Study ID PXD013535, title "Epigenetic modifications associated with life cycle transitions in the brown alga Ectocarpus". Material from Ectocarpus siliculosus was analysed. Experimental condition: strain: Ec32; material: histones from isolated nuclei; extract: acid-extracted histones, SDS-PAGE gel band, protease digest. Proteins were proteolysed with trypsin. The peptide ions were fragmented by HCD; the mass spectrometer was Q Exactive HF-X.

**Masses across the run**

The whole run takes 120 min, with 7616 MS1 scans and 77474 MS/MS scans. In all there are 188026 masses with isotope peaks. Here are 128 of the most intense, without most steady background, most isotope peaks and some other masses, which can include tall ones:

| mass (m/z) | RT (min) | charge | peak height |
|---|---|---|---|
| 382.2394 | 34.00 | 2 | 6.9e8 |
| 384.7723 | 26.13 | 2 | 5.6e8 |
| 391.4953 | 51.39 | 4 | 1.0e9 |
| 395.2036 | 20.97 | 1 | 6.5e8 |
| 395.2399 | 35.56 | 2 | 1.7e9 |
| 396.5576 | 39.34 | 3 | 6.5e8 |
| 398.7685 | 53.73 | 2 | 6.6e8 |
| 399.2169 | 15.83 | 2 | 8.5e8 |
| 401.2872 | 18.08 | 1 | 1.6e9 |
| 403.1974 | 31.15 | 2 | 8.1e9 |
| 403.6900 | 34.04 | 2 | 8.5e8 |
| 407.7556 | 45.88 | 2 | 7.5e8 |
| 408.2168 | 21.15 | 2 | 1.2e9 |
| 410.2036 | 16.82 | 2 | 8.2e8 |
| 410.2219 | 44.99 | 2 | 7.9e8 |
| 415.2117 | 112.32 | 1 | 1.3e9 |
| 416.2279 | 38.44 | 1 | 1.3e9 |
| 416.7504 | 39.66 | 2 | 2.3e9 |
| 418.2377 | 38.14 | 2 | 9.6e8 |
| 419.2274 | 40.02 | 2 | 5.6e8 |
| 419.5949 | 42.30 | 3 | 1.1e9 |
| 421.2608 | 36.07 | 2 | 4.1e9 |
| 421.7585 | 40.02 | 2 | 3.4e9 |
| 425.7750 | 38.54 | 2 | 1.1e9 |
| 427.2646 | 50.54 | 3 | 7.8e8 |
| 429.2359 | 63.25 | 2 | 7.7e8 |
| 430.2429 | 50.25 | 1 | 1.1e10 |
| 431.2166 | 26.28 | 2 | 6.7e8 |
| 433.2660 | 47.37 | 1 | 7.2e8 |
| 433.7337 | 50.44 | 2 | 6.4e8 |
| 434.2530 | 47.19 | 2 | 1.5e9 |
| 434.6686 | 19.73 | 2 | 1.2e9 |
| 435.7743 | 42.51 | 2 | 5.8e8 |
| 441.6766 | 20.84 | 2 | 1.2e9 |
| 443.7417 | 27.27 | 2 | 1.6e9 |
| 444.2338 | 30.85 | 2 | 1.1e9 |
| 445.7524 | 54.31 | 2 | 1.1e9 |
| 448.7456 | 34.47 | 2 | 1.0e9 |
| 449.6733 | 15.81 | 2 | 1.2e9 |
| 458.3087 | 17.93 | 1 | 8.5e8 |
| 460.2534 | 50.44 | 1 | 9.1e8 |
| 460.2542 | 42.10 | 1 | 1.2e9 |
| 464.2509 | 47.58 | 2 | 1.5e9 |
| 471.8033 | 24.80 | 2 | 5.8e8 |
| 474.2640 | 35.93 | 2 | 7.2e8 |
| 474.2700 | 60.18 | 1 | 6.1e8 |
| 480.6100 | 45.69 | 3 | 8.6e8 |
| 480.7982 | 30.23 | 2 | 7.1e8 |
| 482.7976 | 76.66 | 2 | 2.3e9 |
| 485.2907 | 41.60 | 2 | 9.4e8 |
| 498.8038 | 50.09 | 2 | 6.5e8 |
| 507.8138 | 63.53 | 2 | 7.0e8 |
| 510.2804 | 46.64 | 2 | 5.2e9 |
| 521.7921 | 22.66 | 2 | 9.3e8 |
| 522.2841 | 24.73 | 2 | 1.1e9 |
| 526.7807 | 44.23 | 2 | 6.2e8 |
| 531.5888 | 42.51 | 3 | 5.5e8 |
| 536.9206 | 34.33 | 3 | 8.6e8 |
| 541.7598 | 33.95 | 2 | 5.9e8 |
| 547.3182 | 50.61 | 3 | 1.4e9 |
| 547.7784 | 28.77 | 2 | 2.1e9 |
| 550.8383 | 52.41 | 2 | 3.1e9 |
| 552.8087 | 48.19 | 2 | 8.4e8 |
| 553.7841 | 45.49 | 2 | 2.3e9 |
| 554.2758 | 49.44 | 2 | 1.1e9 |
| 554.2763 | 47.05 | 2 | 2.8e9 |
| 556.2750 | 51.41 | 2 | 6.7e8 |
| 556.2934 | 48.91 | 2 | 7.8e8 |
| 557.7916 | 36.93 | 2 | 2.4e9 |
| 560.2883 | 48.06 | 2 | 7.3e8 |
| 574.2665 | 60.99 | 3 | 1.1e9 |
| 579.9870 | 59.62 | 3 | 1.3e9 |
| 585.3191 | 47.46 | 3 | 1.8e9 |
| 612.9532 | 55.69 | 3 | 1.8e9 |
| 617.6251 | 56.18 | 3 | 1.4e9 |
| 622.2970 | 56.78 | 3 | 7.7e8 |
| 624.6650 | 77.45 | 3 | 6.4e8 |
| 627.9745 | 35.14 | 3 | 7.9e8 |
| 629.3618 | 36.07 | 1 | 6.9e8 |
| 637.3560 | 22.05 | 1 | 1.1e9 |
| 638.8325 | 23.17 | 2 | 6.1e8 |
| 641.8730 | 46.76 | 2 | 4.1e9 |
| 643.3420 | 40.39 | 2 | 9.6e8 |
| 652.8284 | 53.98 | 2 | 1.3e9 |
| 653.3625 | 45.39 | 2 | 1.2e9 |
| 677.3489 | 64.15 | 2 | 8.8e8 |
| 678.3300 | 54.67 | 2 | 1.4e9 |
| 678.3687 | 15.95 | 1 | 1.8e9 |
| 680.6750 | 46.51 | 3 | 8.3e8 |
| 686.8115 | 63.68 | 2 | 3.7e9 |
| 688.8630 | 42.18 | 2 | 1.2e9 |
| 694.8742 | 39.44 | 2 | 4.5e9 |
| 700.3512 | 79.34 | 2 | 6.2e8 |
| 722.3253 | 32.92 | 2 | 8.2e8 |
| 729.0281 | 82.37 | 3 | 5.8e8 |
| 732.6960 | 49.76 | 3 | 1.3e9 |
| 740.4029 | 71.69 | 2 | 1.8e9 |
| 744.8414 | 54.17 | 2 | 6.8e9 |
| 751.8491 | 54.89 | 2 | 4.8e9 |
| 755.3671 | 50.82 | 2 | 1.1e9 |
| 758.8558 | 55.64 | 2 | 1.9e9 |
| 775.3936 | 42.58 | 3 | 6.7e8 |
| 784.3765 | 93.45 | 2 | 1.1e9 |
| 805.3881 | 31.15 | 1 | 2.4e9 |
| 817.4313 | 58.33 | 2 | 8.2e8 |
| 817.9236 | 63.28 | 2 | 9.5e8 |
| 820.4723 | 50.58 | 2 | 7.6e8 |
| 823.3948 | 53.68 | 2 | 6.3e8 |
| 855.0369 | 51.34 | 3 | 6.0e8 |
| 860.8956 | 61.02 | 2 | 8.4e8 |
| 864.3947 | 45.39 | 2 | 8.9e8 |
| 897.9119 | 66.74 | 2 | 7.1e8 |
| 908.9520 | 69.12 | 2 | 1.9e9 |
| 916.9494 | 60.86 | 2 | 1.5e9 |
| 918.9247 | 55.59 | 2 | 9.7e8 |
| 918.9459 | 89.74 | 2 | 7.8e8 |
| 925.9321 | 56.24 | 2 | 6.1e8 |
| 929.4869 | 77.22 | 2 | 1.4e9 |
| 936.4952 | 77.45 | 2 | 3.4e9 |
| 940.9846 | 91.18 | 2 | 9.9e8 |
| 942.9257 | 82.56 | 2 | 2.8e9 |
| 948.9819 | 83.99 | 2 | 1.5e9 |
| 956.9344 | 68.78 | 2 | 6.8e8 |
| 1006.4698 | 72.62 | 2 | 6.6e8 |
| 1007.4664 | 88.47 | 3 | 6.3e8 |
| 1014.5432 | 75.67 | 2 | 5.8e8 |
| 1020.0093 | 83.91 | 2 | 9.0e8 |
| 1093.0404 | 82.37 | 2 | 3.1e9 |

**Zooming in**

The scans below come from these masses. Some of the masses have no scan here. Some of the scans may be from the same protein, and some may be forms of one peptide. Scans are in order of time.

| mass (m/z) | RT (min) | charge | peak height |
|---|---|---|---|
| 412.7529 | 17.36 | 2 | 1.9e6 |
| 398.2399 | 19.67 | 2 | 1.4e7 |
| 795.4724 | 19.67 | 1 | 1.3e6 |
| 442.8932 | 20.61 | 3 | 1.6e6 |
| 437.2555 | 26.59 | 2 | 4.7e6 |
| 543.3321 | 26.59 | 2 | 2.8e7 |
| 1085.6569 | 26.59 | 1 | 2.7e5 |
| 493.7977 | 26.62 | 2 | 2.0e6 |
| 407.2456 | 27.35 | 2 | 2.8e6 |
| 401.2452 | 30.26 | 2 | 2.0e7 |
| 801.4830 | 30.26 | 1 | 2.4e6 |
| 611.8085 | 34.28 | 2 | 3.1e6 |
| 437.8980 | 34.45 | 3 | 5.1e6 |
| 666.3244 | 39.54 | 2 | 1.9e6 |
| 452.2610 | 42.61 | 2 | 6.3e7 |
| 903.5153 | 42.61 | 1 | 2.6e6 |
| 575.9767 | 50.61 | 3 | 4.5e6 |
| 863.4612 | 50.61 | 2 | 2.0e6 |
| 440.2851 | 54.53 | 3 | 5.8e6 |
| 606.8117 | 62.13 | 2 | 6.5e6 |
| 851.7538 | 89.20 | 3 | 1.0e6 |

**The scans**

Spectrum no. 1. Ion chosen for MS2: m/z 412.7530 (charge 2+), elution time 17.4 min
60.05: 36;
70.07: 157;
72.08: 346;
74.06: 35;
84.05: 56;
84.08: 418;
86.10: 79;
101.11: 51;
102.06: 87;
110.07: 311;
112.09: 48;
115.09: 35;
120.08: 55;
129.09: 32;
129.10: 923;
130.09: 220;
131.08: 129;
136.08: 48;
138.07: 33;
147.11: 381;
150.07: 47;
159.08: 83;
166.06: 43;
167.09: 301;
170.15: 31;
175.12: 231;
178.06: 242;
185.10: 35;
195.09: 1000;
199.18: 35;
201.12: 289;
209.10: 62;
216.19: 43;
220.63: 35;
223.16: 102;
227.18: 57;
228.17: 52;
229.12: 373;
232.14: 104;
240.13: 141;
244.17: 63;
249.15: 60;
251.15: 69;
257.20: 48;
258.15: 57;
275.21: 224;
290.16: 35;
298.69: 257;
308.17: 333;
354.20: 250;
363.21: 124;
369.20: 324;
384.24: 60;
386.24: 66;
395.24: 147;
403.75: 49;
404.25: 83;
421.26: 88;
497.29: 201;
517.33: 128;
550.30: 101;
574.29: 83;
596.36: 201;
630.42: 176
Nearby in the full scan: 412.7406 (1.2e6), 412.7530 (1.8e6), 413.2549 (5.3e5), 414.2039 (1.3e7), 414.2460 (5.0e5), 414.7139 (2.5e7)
Fragment ions: y1 +K (147.11) | y2 +K (275.21) | y3 +E (404.25) | y4 +L (517.33) | y5 +L (630.42) | y6^2+ +H (384.24) | b2 +GH (195.09) | b3 +L (308.17) | b4 +L (421.26) | b5 +E (550.30) | y1-18 (129.10) | y1-17 (130.09) | y2-18 (257.20) | b3-18 (290.16) | a2 (167.09) | precursor-18^2+ (403.75) | immonium E-18 (84.05) | immonium K-17 (84.08) | immonium L/I (86.10) | immonium K (101.11) | immonium E (102.06) | immonium H (110.07)
Candidate: GHLLEKK, firm, 99%

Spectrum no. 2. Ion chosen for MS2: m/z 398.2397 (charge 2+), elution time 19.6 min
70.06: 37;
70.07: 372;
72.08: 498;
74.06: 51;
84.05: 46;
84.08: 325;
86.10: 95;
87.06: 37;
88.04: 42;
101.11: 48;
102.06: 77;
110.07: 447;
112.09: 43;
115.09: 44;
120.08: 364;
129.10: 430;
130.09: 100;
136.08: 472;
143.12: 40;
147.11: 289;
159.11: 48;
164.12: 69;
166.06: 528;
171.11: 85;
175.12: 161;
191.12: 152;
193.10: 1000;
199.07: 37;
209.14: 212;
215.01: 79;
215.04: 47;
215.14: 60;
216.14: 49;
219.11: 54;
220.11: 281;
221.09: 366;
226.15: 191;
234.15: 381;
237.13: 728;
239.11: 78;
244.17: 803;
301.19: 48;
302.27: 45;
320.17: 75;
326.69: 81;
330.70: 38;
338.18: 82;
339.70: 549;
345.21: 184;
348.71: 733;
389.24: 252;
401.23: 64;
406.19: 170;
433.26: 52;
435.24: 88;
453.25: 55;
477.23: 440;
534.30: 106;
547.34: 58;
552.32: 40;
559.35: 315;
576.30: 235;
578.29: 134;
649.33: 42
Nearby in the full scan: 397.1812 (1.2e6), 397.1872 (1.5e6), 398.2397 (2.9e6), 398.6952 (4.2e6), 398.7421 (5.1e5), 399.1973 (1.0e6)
Fragment ions: y1 +K (147.11) | y2 +P (244.17) | y3 +T (345.21) | y5 +TI (559.35) | y6^2+ +H (348.71) | b2 +VH (237.13) | b3 +T (338.18) | b5 +IT (552.32) | y1-18 (129.10) | y1-17 (130.09) | y2-18 (226.15) | y6-18^2+ (339.70) | b4-18 (433.26) | b5-18 (534.30) | a2 (209.14) | precursor-18^2+ (389.24) | internal-TI (215.14) | internal-HT (239.11) | internal-HTIT (453.25) | immonium P (70.07) | immonium V (72.08) | immonium T (74.06) | immonium K-17 (84.08) | immonium L/I (86.10) | immonium K (101.11) | immonium H (110.07)
Candidate: VHTITPK, firm, 99%

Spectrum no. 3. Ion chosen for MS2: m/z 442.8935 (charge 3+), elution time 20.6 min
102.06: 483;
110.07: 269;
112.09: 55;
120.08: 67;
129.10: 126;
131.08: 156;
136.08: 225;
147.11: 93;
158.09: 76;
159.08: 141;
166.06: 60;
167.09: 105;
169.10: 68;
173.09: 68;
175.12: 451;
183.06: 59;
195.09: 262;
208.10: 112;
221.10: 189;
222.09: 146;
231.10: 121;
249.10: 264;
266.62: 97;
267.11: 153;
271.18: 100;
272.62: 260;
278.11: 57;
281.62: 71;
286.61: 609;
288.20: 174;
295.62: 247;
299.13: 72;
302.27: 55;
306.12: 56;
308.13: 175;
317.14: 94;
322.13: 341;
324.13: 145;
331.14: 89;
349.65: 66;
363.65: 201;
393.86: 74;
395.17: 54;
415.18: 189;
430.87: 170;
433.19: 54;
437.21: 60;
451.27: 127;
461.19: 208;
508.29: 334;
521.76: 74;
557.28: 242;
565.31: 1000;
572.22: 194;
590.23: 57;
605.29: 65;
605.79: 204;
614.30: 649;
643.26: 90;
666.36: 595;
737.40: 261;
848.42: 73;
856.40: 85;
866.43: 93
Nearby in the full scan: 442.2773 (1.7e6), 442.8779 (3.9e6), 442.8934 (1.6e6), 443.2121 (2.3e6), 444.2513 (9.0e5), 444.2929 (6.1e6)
Fragment ions: y1 +R (175.12) | y7 (856.40) | y9^2+ +TR (557.28) | y10^2+ +N (614.30) | y1-17 (158.09) | y10-18^2+ (605.29) | y10-17^2+ (605.79) | precursor-17^3+ (437.21) | immonium E (102.06) | immonium H (110.07) | immonium R-17 (112.09) | immonium F (120.08)
Candidate: VNTRPGENHFR, fair, 80%; else none of these, speculative, 20%
Likely co-fragmented peptide: EHGHEATGGYIR/3 at m/z 442.88, with b2 (267.11) | y2 (288.20) | b3 (324.13) | y3 (451.27) | b4 (461.19) | y4 (508.29) | y5 (565.31) | b5 (590.23) | y6 (666.36) | y7 (737.40) | y8 (866.43)

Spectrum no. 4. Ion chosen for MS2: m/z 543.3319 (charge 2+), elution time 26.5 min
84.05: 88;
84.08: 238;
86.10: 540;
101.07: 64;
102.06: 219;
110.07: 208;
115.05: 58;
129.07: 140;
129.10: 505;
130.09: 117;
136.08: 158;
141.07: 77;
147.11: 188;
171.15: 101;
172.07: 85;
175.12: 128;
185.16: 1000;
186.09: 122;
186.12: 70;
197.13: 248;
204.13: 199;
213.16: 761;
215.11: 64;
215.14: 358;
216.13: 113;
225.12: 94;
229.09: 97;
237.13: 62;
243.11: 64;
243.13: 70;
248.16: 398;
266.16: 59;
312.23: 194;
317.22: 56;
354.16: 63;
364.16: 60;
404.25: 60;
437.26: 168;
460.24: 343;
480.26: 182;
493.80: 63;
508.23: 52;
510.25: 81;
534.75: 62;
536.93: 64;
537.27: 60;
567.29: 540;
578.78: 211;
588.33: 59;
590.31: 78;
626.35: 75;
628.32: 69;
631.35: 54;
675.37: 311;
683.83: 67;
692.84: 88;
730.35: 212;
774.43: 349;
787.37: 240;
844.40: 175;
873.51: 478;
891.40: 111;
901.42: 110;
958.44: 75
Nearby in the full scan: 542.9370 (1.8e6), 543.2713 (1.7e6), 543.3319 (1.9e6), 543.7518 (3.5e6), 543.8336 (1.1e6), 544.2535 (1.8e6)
Fragment ions: y1 +K (147.11) | y2 +T (248.16) | y4 +PD (460.24) | y5 +K (588.33) | y6 +S (675.37) | y7 +V (774.43) | y8 +V (873.51) | y8^2+ (437.26) | y9^2+ +I (493.80) | b2 +VI (213.16) | b3 +V (312.23) | y1-18 (129.10) | y1-17 (130.09) | a2 (185.16) | internal-SK (216.13) | immonium K-17 (84.08) | immonium L/I (86.10)
Candidate: VIVVSKPDTK, firm, 99%

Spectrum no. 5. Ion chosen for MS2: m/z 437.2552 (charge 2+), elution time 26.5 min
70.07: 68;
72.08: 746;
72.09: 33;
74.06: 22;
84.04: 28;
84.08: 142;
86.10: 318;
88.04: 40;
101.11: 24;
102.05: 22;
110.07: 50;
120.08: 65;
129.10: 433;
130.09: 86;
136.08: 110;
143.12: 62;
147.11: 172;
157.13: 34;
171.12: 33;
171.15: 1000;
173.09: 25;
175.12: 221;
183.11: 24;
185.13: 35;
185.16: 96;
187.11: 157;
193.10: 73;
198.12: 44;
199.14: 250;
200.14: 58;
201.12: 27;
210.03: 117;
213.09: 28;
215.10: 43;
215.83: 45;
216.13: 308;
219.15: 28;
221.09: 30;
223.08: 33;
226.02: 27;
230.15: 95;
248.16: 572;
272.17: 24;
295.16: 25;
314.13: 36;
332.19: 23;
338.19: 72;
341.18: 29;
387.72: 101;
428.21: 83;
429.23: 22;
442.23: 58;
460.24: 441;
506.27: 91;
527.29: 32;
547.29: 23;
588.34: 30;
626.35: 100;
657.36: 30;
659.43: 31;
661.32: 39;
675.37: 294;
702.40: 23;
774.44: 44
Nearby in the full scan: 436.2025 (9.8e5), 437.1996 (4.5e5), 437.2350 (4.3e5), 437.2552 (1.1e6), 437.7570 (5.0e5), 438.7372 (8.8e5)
Relative to scan 4, this peptide measures about 212.15 Da lighter. The two peak together, so the shorter may have broken off the longer in the ion source. Recurring here: scan 4's y1, y2, y4, y6 and y7. Shifted by that mass, divided by the ion's charge: scan 4's y9^2+ to 387.72 (y7^2+ here).
Fragment ions: y1 +K (147.11) | y2 +T (248.16) | y4 +PD (460.24) | y6 +SK (675.37) | y6^2+ (338.19) | y7 +V (774.44) | y7^2+ (387.72) | b2 +VV (199.14) | b6 (626.35) | y1-18 (129.10) | y1-17 (130.09) | y2-18 (230.15) | y4-18 (442.23) | a2 (171.15) | internal-VS (187.11) | internal-SK-18 (198.12) | internal-PD (213.09) | internal-SK (216.13) | internal-PDT (314.13) | internal-KPD (341.18) | immonium P (70.07) | immonium V (72.08) | immonium T (74.06) | immonium K-17 (84.08) | immonium D (88.04) | immonium K (101.11)
Candidate: VVSKPDTK, firm, 99%

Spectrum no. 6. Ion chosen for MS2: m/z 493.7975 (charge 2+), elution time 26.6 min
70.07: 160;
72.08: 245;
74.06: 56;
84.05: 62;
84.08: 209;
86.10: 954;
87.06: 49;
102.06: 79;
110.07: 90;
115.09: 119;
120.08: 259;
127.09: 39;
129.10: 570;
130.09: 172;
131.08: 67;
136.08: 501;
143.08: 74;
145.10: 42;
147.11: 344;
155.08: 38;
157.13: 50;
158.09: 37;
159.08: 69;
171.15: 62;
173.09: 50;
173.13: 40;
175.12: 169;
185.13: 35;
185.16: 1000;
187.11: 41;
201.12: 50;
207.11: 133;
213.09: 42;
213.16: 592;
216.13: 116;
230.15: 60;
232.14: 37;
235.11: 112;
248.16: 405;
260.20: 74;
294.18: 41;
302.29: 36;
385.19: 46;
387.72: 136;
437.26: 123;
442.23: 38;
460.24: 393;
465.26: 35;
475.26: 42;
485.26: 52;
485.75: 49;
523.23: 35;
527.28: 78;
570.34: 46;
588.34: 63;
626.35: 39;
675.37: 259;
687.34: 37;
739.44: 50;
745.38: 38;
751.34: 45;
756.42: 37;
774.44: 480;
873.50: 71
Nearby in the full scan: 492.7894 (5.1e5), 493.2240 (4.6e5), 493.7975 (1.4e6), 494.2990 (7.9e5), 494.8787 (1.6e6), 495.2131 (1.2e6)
Against scan 4, this peptide measures about 99.07 Da lighter. The two peak together, so the shorter may have broken off the longer in the ion source. Recurring here: that scan's y1, y2, y4, y5, y6, y7, y8 and y8^2+. Moved by the same mass: scan 4's b3 to 213.16 (b2 here).
Fragment ions: y1 +K (147.11) | y2 +T (248.16) | y4 +PD (460.24) | y5 +K (588.34) | y6 +S (675.37) | y7 +V (774.44) | y7^2+ (387.72) | y8 +V (873.50) | y8^2+ (437.26) | b2 +IV (213.16) | b7 (739.44) | y1-18 (129.10) | y1-17 (130.09) | y2-18 (230.15) | y4-18 (442.23) | y7-18 (756.42) | a2 (185.16) | internal-VS (187.11) | internal-PD (213.09) | internal-SK (216.13) | immonium P (70.07) | immonium V (72.08) | immonium T (74.06) | immonium K-17 (84.08) | immonium L/I (86.10)
Candidate: IVVSKPDTK, firm, 99%

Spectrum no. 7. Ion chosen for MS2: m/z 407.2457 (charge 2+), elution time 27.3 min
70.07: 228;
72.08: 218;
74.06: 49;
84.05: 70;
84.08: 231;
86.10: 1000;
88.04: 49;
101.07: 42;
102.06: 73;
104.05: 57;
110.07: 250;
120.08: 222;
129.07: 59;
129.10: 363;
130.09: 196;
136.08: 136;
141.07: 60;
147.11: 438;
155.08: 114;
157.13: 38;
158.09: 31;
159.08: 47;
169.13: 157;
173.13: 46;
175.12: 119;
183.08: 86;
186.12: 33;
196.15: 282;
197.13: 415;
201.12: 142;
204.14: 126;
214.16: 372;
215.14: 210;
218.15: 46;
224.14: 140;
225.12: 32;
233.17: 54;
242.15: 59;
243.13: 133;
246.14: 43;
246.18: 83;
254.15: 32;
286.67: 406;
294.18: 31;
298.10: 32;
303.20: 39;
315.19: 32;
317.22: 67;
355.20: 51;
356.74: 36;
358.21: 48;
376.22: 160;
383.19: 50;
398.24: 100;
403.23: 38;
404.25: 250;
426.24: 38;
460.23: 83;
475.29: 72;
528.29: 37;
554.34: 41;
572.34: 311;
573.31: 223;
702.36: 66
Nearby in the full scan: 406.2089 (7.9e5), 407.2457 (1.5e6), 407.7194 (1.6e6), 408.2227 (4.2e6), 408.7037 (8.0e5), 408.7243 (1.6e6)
Fragment ions: y1 +K (147.11) | y2 +A (218.15) | y4 +GT (376.22) | y5 +V (475.29) | y6 +P (572.34) | y6^2+ (286.67) | b2 +QL (242.15) | y1-18 (129.10) | y1-17 (130.09) | y2-17 (201.12) | y4-18 (358.21) | y6-18 (554.34) | b2-18 (224.14) | b2-17 (225.12) | a1 (101.07) | a2 (214.16) | precursor-18^2+ (398.24) | internal-GT-18 (141.07) | internal-GT (159.08) | internal-PV-28 (169.13) | internal-PV (197.13) | internal-PVG (254.15) | internal-PVGT (355.20) | internal-PVGTA (426.24) | immonium P (70.07) | immonium V (72.08) | immonium T (74.06) | immonium Q-17 (84.05) | immonium K-17 (84.08) | immonium L/I (86.10)
Candidate: QLPVGTAK, firm, 99%

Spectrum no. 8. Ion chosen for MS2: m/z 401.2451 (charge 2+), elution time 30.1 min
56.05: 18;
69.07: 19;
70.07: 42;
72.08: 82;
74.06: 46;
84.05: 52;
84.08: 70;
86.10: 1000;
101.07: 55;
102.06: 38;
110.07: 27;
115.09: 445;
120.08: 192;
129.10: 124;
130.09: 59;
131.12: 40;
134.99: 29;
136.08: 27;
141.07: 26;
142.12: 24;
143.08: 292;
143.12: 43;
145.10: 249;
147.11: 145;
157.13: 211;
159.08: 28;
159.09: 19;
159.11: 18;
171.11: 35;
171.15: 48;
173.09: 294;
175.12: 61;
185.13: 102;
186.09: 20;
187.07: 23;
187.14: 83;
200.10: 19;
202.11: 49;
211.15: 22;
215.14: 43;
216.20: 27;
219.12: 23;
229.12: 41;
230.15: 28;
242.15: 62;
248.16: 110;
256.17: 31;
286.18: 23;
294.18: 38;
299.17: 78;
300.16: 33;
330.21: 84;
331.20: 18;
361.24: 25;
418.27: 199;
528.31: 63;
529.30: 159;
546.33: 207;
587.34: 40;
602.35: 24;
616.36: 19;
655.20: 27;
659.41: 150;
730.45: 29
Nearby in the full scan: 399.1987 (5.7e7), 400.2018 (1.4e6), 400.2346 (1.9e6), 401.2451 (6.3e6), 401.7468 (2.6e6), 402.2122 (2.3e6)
Fragment ions: y1 +K (147.11) | y2 +T (248.16) | y3 +L (361.24) | y4 +G (418.27) | y5 +Q (546.33) | y6 +I (659.41) | y6^2+ (330.21) | y7 +A (730.45) | b2 +AA (143.08) | b3 +I (256.17) | y1-18 (129.10) | y1-17 (130.09) | y2-18 (230.15) | y5-18 (528.31) | y5-17 (529.30) | a2 (115.09) | internal-GL-28 (143.12) | internal-AI-28 (157.13) | internal-GL (171.11) | internal-AI (185.13) | internal-QG (186.09) | internal-LT-28 (187.14) | internal-LT (215.14) | internal-IQ (242.15) | internal-IQG (299.17) | immonium T (74.06) | immonium Q-17 (84.05) | immonium K-17 (84.08) | immonium L/I (86.10) | immonium Q (101.07)
Candidate: AAIQGLTK, firm, 99%

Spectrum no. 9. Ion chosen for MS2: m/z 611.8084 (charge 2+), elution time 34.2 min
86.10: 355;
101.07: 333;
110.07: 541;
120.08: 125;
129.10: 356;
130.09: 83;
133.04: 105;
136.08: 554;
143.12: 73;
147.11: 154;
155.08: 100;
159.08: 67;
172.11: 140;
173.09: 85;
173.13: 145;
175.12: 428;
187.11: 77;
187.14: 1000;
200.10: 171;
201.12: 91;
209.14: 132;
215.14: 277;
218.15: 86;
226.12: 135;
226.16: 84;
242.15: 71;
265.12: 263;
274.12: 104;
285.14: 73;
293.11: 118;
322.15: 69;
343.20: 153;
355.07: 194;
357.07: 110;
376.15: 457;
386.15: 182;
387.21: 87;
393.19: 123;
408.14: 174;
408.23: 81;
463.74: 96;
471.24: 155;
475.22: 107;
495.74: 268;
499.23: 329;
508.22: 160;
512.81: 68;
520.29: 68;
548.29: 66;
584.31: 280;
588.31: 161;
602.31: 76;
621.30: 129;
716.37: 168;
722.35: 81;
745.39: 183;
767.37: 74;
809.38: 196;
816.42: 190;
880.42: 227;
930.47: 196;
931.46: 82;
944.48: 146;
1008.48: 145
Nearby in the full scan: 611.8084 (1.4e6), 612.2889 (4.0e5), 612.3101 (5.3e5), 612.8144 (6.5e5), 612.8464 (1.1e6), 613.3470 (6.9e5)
Fragment ions: y1 +R (175.12) | y3 +AM(ox) (393.19) | y4 +D (508.22) | y5 +I (621.30) | y6 +T (722.35) | y7 +S (809.38) | y8 +A (880.42) | y9 +Q (1008.48) | b2 +TI (215.14) | b3 +Q (343.20) | y7-64 (745.39) | y8-64 (816.42) | y9-18^2+ (495.74) | a2 (187.14) | immonium L/I (86.10) | immonium Q (101.07)
Candidate: TIQASTIDAM(ox)R, firm, 99%

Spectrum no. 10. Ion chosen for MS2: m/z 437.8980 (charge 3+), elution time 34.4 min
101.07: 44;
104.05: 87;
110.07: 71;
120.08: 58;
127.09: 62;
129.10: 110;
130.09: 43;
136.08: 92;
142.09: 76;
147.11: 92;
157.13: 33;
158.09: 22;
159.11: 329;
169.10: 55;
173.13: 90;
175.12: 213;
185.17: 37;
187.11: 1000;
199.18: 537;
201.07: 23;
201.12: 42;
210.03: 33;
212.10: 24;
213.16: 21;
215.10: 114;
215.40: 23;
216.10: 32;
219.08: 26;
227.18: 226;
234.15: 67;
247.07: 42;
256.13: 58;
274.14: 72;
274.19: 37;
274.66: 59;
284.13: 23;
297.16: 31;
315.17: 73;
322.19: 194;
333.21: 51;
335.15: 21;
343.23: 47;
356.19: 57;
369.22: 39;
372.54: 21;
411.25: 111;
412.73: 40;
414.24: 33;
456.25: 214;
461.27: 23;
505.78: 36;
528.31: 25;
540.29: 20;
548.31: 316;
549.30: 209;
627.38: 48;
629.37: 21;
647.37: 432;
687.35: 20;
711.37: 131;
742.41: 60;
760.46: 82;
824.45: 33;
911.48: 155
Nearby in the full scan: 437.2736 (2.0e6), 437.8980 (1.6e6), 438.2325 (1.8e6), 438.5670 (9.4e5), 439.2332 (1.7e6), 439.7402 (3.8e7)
Fragment ions: y1 +R (175.12) | y2 +V (274.19) | y3 +H (411.25) | y4 +H (548.31) | y4^2+ (274.66) | y5 +Y (711.37) | y5^2+ (356.19) | y6 +L (824.45) | y6^2+ (412.73) | y7 +S (911.48) | y7^2+ (456.25) | y8^2+ +V (505.78) | y9^2+ +S (549.30) | b2 +DV (215.10) | y1-17 (158.09) | y9-18^2+ (540.29) | b3-18 (284.13) | a2 (187.11) | a3 (274.14) | internal-SL-28 (173.13) | internal-SL (201.12) | immonium H (110.07) | immonium Y (136.08)
Candidate: DVSVSLYHHVR, firm, 99%
Likely co-fragmented peptide: LLVSQVSK/2 at m/z 437.27, with y1 (147.11) | b2 (227.18) | y2 (234.15) | y3 (333.21) | y4 (461.27) | y6 (647.37) | y7 (760.46)

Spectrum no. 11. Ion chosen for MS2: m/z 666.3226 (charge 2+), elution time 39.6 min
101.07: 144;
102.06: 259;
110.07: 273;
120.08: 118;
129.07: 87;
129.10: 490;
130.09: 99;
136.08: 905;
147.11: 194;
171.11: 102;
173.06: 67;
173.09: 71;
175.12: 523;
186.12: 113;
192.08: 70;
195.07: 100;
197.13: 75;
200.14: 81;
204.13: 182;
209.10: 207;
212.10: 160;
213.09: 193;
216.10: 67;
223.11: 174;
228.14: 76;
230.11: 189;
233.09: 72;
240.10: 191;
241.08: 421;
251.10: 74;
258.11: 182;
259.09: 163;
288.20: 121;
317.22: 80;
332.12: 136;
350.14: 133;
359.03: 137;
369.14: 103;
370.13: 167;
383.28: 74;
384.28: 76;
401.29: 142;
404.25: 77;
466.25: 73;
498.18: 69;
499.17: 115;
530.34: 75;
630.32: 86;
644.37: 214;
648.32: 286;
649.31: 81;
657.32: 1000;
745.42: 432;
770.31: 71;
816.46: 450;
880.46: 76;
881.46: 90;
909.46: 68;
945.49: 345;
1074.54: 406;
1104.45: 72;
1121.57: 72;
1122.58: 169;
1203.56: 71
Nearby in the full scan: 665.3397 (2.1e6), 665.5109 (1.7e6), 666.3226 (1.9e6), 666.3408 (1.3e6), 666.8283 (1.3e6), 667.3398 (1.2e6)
Fragment ions: y1 +R (175.12) | y2 +I (288.20) | y3 +L (401.29) | y4 +E (530.34) | y5 +N (644.37) | y6 +T (745.42) | y7 +A (816.46) | y8 +E (945.49) | y9 +E (1074.54) | b2 +QE (258.11) | y3-18 (383.28) | b2-18 (240.10) | b2-17 (241.08) | b3-18 (369.14) | b3-17 (370.13) | b4-18 (498.18) | b4-17 (499.17) | a1 (101.07) | a2 (230.11) | precursor-18^2+ (657.32) | internal-AT (173.09) | internal-TN (216.10) | internal-EE (259.09) | immonium E (102.06)
Candidate: QEEEATNELIR, firm, 99%

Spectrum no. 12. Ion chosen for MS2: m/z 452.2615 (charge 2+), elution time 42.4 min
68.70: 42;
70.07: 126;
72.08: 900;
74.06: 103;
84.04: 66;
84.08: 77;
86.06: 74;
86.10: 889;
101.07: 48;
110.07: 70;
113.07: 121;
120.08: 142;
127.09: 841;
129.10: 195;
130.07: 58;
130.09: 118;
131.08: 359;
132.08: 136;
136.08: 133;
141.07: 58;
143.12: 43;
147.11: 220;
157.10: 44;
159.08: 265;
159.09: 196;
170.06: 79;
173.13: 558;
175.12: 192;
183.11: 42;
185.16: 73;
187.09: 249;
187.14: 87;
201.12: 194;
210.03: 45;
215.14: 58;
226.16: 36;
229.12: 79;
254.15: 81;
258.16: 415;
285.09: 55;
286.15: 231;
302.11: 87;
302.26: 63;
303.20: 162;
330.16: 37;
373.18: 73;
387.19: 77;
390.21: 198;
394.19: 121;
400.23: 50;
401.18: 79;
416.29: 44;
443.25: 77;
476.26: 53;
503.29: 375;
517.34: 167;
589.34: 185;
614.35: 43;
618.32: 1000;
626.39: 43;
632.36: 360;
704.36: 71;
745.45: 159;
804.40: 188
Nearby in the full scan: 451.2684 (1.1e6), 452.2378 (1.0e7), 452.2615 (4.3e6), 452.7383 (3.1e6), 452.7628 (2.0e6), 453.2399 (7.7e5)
Fragment ions: y1 +K (147.11) | y3 +GV (303.20) | y4 +I (416.29) | y5 +T (517.34) | y6 +D (632.36) | y7 +L (745.45) | b2 +GT (159.08) | b4 +LD (387.19) | y1-18 (129.10) | y1-17 (130.09) | y6-18 (614.35) | b2-18 (141.07) | b3-18 (254.15) | a2 (131.08) | precursor-18^2+ (443.25) | immonium V (72.08) | immonium T (74.06) | immonium K-17 (84.08) | immonium L/I (86.10)
Candidate: GTLDTIGVK, firm, 99%
Likely co-fragmented peptide: VWDISQR/2 at m/z 452.24, with y1 (175.12) | b2 (286.15) | y3 (390.21) | b3 (401.18) | y4 (503.29) | y5 (618.32) | y6 (804.40)

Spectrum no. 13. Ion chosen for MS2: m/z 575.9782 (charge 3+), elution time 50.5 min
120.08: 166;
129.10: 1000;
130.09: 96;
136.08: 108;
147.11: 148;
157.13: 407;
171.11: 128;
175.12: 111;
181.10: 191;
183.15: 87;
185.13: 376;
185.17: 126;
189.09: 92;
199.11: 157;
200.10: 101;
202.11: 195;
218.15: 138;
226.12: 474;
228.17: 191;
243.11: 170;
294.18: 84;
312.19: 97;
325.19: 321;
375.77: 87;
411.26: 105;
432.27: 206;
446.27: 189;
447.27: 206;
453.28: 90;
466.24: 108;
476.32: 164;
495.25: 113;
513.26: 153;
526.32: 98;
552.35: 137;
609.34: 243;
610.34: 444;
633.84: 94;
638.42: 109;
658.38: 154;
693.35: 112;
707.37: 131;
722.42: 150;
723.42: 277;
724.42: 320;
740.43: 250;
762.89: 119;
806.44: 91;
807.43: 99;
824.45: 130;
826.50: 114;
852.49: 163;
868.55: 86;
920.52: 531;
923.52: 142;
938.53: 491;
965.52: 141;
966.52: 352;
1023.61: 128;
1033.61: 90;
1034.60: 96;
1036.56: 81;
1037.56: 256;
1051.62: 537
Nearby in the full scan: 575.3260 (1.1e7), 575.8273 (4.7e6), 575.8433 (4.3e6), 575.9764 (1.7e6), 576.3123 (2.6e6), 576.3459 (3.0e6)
Fragment ions: y1 +K (147.11) | y2 +A (218.15) | y6 (658.38) | y9^2+ +EHT (513.26) | y12^2+ +AGI (633.84) | y13^2+ +F (707.37) | b2 +IA (185.13) | y1-18 (129.10) | y1-17 (130.09) | y14-17^2+ (762.89) | a2 (157.13) | immonium F (120.08)
Candidate: IAQFAGIEHTPETIAK, firm, 99%

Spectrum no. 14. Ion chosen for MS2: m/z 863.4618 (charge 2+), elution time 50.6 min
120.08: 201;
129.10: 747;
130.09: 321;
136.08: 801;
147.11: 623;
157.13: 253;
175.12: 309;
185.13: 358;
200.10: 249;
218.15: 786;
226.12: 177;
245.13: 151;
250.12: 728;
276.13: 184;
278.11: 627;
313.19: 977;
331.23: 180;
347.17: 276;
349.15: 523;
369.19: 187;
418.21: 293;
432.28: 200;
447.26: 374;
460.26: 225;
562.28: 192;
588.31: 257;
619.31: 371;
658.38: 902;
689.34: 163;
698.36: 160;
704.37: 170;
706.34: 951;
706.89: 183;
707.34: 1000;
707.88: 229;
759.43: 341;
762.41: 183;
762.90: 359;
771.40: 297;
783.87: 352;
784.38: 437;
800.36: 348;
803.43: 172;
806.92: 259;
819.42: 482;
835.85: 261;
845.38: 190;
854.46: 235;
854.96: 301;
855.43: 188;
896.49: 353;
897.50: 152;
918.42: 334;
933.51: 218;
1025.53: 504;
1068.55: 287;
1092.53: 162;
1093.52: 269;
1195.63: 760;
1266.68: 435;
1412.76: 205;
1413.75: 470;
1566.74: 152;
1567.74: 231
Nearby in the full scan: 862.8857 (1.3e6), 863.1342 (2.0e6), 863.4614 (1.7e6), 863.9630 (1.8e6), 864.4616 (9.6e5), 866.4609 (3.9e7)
Same neutral mass as scan 13, at another charge and at about the same time. The peaks in common include that scan's b2, y1, y2 and y6.
Fragment ions: y1 +K (147.11) | y2 +A (218.15) | y3 +I (331.23) | y4 +T (432.28) | y6 +PE (658.38) | y7 +T (759.43) | y8 +H (896.49) | y9 +E (1025.53) | y11 +GI (1195.63) | y12 +A (1266.68) | y13 +F (1413.75) | y14^2+ +Q (771.40) | y15^2+ +A (806.92) | b2 +IA (185.13) | b3 +Q (313.19) | b4 +F (460.26) | b6 +AG (588.31) | b10 (1068.55) | y1-18 (129.10) | y1-17 (130.09) | y14-17^2+ (762.90) | b13-18^2+ (689.34) | a2 (157.13) | precursor-18^2+ (854.46) | internal-AQ (200.10) | internal-QF (276.13) | internal-AQF (347.17) | internal-AQFA (418.21) | immonium F (120.08) | precursor-18^2+ isotope (854.96)
Candidate: IAQFAGIEHTPETIAK, firm, 99%

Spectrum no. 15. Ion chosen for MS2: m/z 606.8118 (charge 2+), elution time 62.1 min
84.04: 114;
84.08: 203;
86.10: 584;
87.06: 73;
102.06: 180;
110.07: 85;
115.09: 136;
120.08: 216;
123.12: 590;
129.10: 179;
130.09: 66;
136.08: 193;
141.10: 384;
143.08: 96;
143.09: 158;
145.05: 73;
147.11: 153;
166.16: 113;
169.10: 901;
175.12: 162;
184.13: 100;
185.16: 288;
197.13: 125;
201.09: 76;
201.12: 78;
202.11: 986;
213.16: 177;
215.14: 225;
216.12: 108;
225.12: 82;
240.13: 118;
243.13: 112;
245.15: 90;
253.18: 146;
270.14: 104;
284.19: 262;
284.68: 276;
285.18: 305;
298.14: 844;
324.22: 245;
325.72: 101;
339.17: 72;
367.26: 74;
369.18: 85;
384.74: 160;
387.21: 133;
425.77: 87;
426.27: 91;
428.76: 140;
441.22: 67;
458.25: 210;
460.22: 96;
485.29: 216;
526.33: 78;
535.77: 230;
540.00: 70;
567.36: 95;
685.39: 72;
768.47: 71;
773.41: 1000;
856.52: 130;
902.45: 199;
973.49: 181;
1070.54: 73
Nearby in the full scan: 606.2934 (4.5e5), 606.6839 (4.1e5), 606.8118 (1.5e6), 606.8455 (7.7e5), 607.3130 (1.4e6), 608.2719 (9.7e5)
Fragment ions: y1 +R (175.12) | y3 +PW (458.25) | y6 +PAF (773.41) | y6^2+ (387.21) | y7 +E (902.45) | y8 +A (973.49) | y9 +P (1070.54) | y9^2+ (535.77) | b2 +AA (143.08) | b3 +P (240.13) | y3-17 (441.22) | a2 (115.09) | internal-PAE (298.14) | internal-APAE (369.18) | immonium E-18 (84.04) | immonium E (102.06) | immonium F (120.08)
Candidate: AAPAEPAFPWR, firm, 99%

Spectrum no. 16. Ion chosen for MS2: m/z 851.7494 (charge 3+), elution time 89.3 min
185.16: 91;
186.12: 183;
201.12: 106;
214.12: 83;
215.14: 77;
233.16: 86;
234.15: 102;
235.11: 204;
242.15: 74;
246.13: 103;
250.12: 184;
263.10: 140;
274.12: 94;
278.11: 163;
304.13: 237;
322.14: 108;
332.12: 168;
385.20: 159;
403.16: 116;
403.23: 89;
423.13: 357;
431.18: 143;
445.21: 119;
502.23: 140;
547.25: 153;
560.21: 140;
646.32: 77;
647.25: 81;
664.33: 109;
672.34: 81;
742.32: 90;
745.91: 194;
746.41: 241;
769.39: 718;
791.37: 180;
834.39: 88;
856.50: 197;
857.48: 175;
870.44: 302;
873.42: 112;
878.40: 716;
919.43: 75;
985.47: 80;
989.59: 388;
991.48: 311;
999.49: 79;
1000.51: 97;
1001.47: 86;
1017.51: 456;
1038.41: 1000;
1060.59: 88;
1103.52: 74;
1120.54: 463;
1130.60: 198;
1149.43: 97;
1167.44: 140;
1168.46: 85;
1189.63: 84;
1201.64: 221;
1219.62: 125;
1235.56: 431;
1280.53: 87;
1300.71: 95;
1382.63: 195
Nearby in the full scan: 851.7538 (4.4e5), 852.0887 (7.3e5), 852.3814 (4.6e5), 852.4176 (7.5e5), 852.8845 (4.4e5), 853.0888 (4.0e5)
Fragment ions: y6 (672.34) | y7 +P (769.39) | y7^2+ (385.20) | y8 +T (870.44) | y9 +F (1017.51) | y10 +L (1130.60) | b2 +NY (278.11) | b6 (664.33) | y9-18 (999.49) | b5-18 (547.25) | b6-18 (646.32) | a2 (250.12)
Candidate: NYTSVVPWM(ox)ESLLFTPSANQPR, good, 90%

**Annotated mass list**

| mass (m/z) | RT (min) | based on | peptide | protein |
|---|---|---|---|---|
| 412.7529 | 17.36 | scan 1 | GHLLEKK | rpl35 |
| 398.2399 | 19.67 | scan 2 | VHTITPK | rps12 |
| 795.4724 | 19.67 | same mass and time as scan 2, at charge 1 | VHTITPK | rps12 |
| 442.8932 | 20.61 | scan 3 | VNTRPGENHFR (uncertain) | Aryl sulfotransferase (D7G187), if the peptide is right |
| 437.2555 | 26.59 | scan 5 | VVSKPDTK | rpl35 |
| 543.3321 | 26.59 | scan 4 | VIVVSKPDTK | rpl35 |
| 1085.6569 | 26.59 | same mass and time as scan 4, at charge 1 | VIVVSKPDTK | rpl35 |
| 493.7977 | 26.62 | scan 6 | IVVSKPDTK | rpl35 |
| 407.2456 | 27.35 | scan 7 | QLPVGTAK | Aryl sulfotransferase (D7G187) |
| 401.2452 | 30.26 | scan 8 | AAIQGLTK | a variant or close relative of Short-chain dehydrogenase (D7G8H3) |
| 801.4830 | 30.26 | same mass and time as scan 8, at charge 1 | AAIQGLTK | a variant or close relative of Short-chain dehydrogenase (D7G8H3) |
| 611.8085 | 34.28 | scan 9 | TIQASTIDAM(ox)R | Aryl sulfotransferase (D7G187) |
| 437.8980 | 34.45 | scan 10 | DVSVSLYHHVR | Aryl sulfotransferase (D7G187) |
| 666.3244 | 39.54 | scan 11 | QEEEATNELIR | Aryl sulfotransferase (D7G187) |
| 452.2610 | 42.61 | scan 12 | GTLDTIGVK | rps12 |
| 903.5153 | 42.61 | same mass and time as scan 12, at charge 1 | GTLDTIGVK | rps12 |
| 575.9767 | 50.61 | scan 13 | IAQFAGIEHTPETIAK | Aryl sulfotransferase (D7G187) |
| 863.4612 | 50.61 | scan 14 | IAQFAGIEHTPETIAK | Aryl sulfotransferase (D7G187) |
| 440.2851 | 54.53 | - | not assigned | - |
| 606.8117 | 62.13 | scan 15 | AAPAEPAFPWR | a variant or close relative of Short-chain dehydrogenase (D7G8H3) |
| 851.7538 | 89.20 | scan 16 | NYTSVVPWM(ox)ESLLFTPSANQPR | Aryl sulfotransferase (D7G187) |

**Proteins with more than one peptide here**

- Scans 1, 4, 5 and 6: 4 peptides of Large ribosomal subunit protein bL35c (rpl35, D1J760). These scans cover residues 30-36 and 47-56 of its 64 residues.
- Scans 2 and 12: 2 peptides of Small ribosomal subunit protein uS12c (rps12, D1J727). These scans cover residues 37-43 and 100-108 of its 124 residues.
- Scans 7, 9, 10, 11, 13, 14 and 16: 6 peptides of Aryl sulfotransferase (Esi_0442_0008, D7G187). These scans cover residues 59-69, 108-129, 162-169, 182-192 and 257-283 of its 341 residues. Scan 3 may belong here too.
- Scans 8 and 15: 2 peptides of Short-chain dehydrogenase (Esi_0089_0063, D7G8H3) or of its close relatives.